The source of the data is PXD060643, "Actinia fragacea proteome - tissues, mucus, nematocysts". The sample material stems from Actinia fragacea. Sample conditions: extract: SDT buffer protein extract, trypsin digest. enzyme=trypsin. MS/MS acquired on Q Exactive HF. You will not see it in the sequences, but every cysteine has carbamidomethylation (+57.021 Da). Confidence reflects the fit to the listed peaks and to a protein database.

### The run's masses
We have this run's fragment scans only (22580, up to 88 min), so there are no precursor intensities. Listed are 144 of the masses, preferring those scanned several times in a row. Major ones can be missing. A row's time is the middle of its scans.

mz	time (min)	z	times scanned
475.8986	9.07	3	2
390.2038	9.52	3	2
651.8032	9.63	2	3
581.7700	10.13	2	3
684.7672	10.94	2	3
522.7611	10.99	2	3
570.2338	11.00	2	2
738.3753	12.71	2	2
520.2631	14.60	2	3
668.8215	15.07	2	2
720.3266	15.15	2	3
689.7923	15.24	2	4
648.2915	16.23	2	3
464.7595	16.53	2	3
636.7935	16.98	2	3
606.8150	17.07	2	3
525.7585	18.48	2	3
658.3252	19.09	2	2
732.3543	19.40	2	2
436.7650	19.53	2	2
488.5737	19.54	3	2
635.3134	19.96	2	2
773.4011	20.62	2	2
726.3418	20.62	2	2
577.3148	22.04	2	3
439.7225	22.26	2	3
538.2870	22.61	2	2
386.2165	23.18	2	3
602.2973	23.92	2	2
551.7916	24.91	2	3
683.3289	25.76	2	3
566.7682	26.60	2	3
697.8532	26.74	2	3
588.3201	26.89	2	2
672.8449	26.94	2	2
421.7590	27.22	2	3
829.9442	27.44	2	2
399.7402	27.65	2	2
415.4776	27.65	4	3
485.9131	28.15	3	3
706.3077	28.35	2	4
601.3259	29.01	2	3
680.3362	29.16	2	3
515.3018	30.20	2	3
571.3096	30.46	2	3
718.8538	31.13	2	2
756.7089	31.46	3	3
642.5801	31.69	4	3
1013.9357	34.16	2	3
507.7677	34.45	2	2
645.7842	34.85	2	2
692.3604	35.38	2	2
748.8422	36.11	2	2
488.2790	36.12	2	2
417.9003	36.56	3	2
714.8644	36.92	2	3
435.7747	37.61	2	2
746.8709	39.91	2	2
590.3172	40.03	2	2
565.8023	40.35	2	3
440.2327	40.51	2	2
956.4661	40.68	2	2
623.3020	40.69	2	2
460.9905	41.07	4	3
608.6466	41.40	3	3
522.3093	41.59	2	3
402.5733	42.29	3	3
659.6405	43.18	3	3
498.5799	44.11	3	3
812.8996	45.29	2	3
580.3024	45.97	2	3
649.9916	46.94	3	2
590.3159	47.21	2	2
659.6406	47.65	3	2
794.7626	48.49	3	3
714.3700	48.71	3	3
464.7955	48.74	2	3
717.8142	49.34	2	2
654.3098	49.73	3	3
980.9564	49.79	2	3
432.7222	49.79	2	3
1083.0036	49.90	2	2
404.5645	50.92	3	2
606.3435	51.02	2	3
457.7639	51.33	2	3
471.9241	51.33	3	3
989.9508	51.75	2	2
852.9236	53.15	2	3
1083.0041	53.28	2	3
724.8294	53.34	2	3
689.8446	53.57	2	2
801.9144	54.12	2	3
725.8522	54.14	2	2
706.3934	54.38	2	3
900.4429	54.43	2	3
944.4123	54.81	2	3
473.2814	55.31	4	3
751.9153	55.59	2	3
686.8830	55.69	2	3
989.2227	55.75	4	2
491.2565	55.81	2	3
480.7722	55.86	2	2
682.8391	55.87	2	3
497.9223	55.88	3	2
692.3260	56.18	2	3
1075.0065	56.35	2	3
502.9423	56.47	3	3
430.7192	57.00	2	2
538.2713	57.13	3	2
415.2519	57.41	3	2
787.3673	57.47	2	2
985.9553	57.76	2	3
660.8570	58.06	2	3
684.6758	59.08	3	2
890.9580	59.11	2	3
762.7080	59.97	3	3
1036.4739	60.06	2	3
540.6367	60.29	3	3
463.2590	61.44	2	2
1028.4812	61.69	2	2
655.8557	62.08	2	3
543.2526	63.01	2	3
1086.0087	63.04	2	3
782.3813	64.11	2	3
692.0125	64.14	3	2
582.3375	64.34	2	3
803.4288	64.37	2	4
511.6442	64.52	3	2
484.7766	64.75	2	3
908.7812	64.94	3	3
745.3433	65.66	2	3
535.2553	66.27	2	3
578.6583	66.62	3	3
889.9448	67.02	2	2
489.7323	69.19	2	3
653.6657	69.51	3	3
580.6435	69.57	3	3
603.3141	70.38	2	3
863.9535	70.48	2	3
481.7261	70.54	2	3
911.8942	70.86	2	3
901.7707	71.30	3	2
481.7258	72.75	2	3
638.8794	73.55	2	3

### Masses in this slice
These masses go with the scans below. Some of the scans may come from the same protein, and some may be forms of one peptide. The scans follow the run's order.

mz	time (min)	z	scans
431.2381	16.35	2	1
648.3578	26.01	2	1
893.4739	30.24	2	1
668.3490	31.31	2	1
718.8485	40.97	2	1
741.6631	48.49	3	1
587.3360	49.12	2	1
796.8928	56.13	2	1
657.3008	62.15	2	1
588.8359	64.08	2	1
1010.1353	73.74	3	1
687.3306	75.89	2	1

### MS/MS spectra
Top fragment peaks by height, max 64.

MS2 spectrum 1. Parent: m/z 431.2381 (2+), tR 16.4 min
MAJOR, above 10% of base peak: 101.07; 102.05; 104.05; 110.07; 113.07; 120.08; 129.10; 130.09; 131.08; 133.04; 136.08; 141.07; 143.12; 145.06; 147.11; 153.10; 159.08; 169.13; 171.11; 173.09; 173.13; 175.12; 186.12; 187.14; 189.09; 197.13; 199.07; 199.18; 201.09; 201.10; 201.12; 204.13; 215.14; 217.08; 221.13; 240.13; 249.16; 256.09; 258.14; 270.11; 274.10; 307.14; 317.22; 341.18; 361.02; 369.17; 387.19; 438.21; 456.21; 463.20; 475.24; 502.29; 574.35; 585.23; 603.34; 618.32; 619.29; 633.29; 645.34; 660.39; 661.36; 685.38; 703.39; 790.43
Proposed peptides:
  ASEGSLIGK | almost certain, 99%
Fragment annotation: 102.05 E immonium; 129.10 y1-H2O; 130.09 y1-NH3; 131.08 a2; 141.07 b2-H2O; 147.11 y1; 159.08 b2; 186.12 y2-H2O; 204.13 y2; 240.13 internal GSL-H2O; 256.09 internal SEG-H2O; 258.14 internal GSL; 270.11 b3-H2O; 274.10 internal SEG; 317.22 y3; 387.19 internal EGSL; 574.35 y6; 685.38 y7-H2O; 703.39 y7; 790.43 y8

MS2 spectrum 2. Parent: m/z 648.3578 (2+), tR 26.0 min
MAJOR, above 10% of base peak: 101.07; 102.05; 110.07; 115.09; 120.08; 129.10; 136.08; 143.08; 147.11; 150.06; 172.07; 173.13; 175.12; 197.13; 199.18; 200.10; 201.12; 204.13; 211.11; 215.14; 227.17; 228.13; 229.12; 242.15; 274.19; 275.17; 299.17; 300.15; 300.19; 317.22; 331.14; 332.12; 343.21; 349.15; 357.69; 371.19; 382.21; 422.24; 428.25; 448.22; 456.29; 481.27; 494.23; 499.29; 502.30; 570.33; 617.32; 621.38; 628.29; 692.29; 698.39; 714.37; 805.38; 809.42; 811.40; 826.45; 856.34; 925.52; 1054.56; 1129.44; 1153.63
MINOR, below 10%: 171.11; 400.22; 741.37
Proposed peptides:
  AAVEVQQNIPAR | almost certain, 99%
Fragment annotation: 101.07 Q immonium; 102.05 E immonium; 115.09 a2; 143.08 b2; 175.12 y1; 242.15 b3; 300.15 internal AVE; 343.21 y3; 371.19 b4; 456.29 y4; 570.33 y5; 698.39 y6; 809.42 y7-NH3; 826.45 y7; 925.52 y8; 1054.56 y9; 1153.63 y10

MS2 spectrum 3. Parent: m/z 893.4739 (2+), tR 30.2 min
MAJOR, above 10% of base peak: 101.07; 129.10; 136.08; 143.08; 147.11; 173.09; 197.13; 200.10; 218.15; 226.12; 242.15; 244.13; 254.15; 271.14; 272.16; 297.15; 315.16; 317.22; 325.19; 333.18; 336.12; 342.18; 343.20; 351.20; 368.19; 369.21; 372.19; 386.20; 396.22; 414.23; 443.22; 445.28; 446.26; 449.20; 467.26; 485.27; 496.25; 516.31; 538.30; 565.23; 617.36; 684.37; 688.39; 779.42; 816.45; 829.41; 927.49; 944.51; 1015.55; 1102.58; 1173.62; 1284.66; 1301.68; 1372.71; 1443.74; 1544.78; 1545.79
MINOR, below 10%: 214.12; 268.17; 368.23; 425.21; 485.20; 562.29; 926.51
Proposed peptides:
  AAVTAAQASAQQATAQVAK | almost certain, 99%
Fragment annotation: 101.07 Q immonium; 129.10 y1-H2O; 143.08 b2; 147.11 y1; 173.09 internal TA; 200.10 internal AQ; 218.15 y2; 226.12 internal TAA-H2O; 242.15 b3; 244.13 internal TAA; 254.15 internal AVT-H2O; 271.14 internal AAQ; 272.16 internal AVT; 317.22 y3; 325.19 b4-H2O; 342.18 internal AAQA; 343.20 b4; 372.19 internal TAAQ; 396.22 b5-H2O; 414.23 b5; 445.28 y4; 467.26 b6-H2O; 485.27 b6; 516.31 y5; 617.36 y6; 684.37 b8; 688.39 y7; 816.45 y8; 926.51 y9-H2O; 927.49 y9-NH3; 944.51 y9; 1015.55 y10; 1102.58 y11; 1173.62 y12; 1284.66 y13-NH3; 1301.68 y13; 1372.71 y14; 1443.74 y15; 1544.78 y16; 1545.79 y16 M+1

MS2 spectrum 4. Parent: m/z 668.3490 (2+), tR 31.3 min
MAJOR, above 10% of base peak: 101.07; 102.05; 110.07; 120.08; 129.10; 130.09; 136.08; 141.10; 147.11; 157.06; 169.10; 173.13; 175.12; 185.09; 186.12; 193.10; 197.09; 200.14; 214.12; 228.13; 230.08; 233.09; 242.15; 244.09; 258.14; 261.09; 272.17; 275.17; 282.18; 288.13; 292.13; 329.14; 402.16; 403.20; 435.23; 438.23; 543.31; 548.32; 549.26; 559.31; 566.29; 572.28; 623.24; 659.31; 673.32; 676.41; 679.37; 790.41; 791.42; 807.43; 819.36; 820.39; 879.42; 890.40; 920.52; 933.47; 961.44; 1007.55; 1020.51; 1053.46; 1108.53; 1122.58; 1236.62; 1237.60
Proposed peptides:
  VNDSLQLQYQK | almost certain, 99%
Fragment annotation: 101.07 Q immonium; 129.10 y1-H2O; 130.09 y1-NH3; 136.08 Y immonium; 147.11 y1; 186.12 a2; 197.09 b2-NH3; 214.12 b2; 258.14 y2-NH3; 275.17 y2; 329.14 b3; 438.23 y3; 549.26 y4-NH3; 566.29 y4; 679.37 y5; 790.41 y6-NH3; 807.43 y6; 920.52 y7; 1007.55 y8; 1122.58 y9; 1236.62 y10

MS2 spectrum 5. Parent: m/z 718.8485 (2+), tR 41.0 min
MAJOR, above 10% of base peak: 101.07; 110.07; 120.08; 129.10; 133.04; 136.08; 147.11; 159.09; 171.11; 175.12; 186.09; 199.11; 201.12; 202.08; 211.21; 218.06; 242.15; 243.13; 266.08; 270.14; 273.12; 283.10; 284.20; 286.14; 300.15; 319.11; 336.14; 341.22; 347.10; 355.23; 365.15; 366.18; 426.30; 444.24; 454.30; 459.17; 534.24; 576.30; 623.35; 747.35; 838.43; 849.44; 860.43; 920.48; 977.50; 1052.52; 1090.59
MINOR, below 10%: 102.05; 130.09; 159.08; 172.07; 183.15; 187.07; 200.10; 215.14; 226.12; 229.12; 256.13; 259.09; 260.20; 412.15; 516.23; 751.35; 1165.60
Proposed peptides:
  CGELGAPESYVVR | almost certain, 99%
Fragment annotation: 102.05 E immonium; 133.04 a1; 136.08 Y immonium; 175.12 y1; 218.06 b2; 226.12 internal GAP; 242.15 internal LGA; 300.15 internal GEL; 319.11 a3; 347.10 b3; 623.35 y5; 849.44 y7; 920.48 y8; 977.50 y9; 1090.59 y10

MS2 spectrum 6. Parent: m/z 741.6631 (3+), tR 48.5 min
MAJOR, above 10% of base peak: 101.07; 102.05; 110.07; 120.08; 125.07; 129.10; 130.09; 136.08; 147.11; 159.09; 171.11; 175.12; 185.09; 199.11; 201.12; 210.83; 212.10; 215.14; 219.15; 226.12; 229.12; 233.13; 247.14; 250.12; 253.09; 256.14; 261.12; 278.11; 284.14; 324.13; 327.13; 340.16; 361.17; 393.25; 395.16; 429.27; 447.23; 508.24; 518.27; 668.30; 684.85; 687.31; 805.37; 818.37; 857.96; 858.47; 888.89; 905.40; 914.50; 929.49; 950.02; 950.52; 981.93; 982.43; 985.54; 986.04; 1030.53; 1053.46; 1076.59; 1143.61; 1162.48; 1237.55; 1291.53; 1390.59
Proposed peptides:
  YPWGTVEVENENHCDFVK | almost certain, 99%
Fragment annotation: 102.05 E immonium; 110.07 H immonium; 120.08 F immonium; 129.10 y1-H2O; 130.09 y1-NH3; 136.08 Y immonium; 147.11 y1; 159.09 W immonium; 233.13 a2; 261.12 b2; 393.25 y3; 668.30 y5; 687.31 y17+++; 805.37 y6; 888.89 y15++; 981.93 y16++; 982.43 y16++ M+1; 1162.48 y9; 1291.53 y10; 1390.59 y11

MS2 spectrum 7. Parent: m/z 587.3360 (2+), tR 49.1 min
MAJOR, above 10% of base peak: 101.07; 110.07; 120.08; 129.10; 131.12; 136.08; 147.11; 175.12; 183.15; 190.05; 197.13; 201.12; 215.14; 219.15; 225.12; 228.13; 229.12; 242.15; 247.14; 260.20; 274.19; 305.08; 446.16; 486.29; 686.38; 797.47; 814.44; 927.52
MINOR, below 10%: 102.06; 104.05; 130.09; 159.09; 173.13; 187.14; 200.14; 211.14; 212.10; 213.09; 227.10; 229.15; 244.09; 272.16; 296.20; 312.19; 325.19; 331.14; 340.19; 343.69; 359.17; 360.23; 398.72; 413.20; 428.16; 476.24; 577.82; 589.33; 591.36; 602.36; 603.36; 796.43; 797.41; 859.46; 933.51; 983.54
Proposed peptides:
  FVLQPISDVR | almost certain, 99%
Fragment annotation: 101.07 Q immonium; 120.08 F immonium; 175.12 y1; 219.15 a2; 247.14 b2; 274.19 y2; 343.69 y6++; 360.23 b3; 398.72 y7-H2O++; 413.20 internal PISD; 476.24 y4; 589.33 y5; 686.38 y6; 796.43 y7-H2O; 797.41 y7-NH3; 814.44 y7; 927.52 y8

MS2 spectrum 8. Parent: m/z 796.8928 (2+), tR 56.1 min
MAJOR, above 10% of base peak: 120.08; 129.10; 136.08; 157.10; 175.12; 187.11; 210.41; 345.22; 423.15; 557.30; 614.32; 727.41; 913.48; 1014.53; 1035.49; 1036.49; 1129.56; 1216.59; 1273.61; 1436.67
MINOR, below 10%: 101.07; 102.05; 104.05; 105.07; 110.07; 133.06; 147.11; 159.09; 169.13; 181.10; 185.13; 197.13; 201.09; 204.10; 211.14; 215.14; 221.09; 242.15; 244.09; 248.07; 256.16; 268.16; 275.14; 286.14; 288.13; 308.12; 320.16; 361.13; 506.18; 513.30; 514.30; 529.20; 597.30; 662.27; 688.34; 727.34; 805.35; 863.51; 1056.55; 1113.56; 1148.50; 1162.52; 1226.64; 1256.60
Proposed peptides:
  GVYGSDTWLGPDGIR | almost certain, 99%
Fragment annotation: 129.10 a2; 136.08 Y immonium; 157.10 b2; 159.09 W immonium; 175.12 y1; 221.09 internal YG; 268.16 internal LGP; 286.14 internal DGI; 288.13 internal TW; 308.12 internal YGS; 320.16 b3; 345.22 y3; 361.13 internal GSDT; 423.15 internal YGSD; 557.30 y5; 597.30 y6-NH3; 614.32 y6; 662.27 b7-H2O; 727.41 y7; 913.48 y8; 1014.53 y9; 1129.56 y10; 1216.59 y11; 1273.61 y12; 1436.67 y13

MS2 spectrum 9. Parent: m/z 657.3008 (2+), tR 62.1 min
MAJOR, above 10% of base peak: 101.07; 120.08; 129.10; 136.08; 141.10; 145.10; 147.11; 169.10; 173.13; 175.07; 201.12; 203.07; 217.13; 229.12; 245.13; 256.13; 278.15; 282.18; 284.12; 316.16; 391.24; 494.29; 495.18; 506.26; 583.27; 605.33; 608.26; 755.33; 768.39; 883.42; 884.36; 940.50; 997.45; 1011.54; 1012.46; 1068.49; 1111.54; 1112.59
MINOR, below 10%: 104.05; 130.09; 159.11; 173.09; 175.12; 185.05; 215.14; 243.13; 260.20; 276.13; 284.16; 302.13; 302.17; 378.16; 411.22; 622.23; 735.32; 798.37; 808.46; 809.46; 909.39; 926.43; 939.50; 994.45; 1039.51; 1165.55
Proposed peptides:
  DSVEDYVDLMK | almost certain, 99%
Fragment annotation: 104.05 M immonium; 129.10 y1-H2O; 130.09 y1-NH3; 136.08 Y immonium; 147.11 y1; 175.07 a2; 185.05 b2-H2O; 203.07 b2; 278.15 y2; 284.12 b3-H2O; 302.13 b3; 378.16 internal DYV; 391.24 y3; 506.26 y4; 605.33 y5; 768.39 y6; 883.42 y7; 994.45 y8-H2O; 1012.46 y8; 1111.54 y9

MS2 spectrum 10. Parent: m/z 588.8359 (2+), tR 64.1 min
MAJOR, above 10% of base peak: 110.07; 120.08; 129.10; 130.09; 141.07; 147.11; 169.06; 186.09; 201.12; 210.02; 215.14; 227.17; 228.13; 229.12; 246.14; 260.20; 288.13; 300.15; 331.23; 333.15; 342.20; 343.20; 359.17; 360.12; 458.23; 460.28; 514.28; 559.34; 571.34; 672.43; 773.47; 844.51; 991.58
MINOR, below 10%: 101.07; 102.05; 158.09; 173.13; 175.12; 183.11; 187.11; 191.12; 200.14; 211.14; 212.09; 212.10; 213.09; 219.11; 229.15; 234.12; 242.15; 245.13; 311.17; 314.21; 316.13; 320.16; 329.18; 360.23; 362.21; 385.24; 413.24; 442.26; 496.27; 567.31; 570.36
Proposed peptides:
  ANFATLVEAIK | almost certain, 99%
Fragment annotation: 102.05 E immonium; 120.08 F immonium; 129.10 y1-H2O; 130.09 y1-NH3; 147.11 y1; 158.09 a2; 169.06 b2-NH3; 186.09 b2; 191.12 internal FA-CO; 201.12 internal VE-CO; 215.14 internal TL; 219.11 internal FA; 229.12 internal VE; 260.20 y2; 300.15 internal VEA; 314.21 y3-NH3; 316.13 b3-NH3; 320.16 internal FAT; 331.23 y3; 333.15 b3; 342.20 internal LVE; 385.24 internal ATLV; 413.24 internal LVEA; 442.26 y4-H2O; 460.28 y4; 559.34 y5; 672.43 y6; 773.47 y7; 844.51 y8; 991.58 y9

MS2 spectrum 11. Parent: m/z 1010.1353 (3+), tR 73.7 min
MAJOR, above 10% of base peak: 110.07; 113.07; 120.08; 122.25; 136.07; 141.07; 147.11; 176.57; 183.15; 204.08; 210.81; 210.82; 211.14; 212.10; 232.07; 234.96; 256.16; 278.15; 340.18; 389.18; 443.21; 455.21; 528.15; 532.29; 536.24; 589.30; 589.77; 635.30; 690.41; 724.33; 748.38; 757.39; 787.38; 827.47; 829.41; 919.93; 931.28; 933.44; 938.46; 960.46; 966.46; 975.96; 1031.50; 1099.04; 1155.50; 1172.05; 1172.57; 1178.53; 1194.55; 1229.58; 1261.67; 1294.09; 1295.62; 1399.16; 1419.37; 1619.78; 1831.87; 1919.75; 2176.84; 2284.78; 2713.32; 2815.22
Proposed peptides:
  CAPLEDFGGLHPDPNLTYAPDLVEEMK | highly likely, 90%
Fragment annotation: 110.07 H immonium; 120.08 F immonium; 136.07 Y immonium; 147.11 y1; 183.15 internal PL-CO; 204.08 a2; 211.14 internal PL; 212.10 internal PN; 232.07 b2; 278.15 y2; 340.18 internal PLE; 389.18 y3-H2O; 455.21 internal PLED; 536.24 y4; 635.30 y5; 748.38 y6; 960.46 y8; 975.96 y17-H2O++; 1031.50 y9; 1172.05 y21++; 1194.55 y10; 1229.58 y22++; 1294.09 y23++; 1295.62 y11; 1399.16 y25++; 1619.78 y14; 1831.87 y16

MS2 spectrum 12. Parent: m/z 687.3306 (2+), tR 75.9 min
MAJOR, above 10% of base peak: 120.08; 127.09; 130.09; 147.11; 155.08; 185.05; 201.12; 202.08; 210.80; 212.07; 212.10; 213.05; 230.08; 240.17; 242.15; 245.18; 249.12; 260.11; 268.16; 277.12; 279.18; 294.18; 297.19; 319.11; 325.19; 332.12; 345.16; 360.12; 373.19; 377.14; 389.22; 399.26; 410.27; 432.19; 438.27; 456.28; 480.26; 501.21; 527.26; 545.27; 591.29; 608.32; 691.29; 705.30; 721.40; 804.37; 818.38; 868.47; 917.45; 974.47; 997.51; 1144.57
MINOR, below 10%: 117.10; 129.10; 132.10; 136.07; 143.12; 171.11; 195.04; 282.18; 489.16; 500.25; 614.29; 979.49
Proposed peptides:
  DNFEFLQWFK | almost certain, 99%
Fragment annotation: 120.08 F immonium; 129.10 y1-H2O; 130.09 y1-NH3; 147.11 y1; 202.08 a2; 212.07 b2-H2O; 213.05 b2-NH3; 230.08 b2; 294.18 y2; 360.12 b3-NH3; 377.14 b3; 389.22 internal FLQ; 480.26 y3; 489.16 b4-NH3; 591.29 y4-NH3; 608.32 y4; 721.40 y5; 868.47 y6; 979.49 y7-H2O; 997.51 y7; 1144.57 y8

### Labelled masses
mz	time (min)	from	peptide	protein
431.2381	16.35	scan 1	ASEGSLIGK	phosphoglucomutase (alpha-D-glucose-1,6-bisphosphate-dependent) (A0A6P8J8R7)
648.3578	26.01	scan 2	AAVEVQQNIPAR	Uncharacterized protein LOC116298081 (A0A6P8IAN1)
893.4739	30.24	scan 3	AAVTAAQASAQQATAQVAK	Septin (A0A6P8HEZ4)
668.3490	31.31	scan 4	VNDSLQLQYQK	Microtubule-associated protein RP/EB family member 1-like (A0A6P8H7L8)
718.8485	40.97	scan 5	CGELGAPESYVVR	phosphoglucomutase (alpha-D-glucose-1,6-bisphosphate-dependent) (A0A6P8J8R7)
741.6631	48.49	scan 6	YPWGTVEVENENHCDFVK	Septin (A0A6P8HEZ4)
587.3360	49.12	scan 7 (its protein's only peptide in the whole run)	FVLQPISDVR	Prefoldin subunit 1-like (A0A6P8H4F3) (rests on one peptide)
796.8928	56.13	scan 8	GVYGSDTWLGPDGIR	Uncharacterized protein LOC116298081 (A0A6P8IAN1)
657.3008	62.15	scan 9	DSVEDYVDLMK	phosphoglucomutase (alpha-D-glucose-1,6-bisphosphate-dependent) (A0A6P8J8R7)
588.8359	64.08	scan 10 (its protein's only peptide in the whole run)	ANFATLVEAIK	FACT complex subunit (A0A6P8IT75) (rests on one peptide)
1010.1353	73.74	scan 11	CAPLEDFGGLHPDPNLTYAPDLVEEMK	phosphoglucomutase (alpha-D-glucose-1,6-bisphosphate-dependent) (A0A6P8J8R7)
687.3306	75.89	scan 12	DNFEFLQWFK	Microtubule-associated protein RP/EB family member 1-like (A0A6P8H7L8)

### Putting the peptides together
- Scans 1, 5, 9 and 11: 4 peptides of phosphoglucomutase (alpha-D-glucose-1,6-bisphosphate-dependent) (LOC116307973, A0A6P8J8R7, Actinia tenebrosa). These scans cover residues 187-197, 238-277 and 449-457 of its 566 residues.
- Scans 2 and 8: 2 peptides of Uncharacterized protein LOC116298081 (LOC116298081, A0A6P8IAN1, Actinia tenebrosa). These scans cover residues 88-99 and 187-201 of its 320 residues.
- Scans 3 and 6: 2 peptides of Septin (LOC116290636, A0A6P8HEZ4, Actinia tenebrosa). These scans cover residues 258-275 and 403-421 of its 429 residues.
- Scans 4 and 12: 2 peptides of Microtubule-associated protein RP/EB family member 1-like (LOC116288783, A0A6P8H7L8, Actinia tenebrosa). These scans cover residues 24-34 and 103-112 of its 274 residues.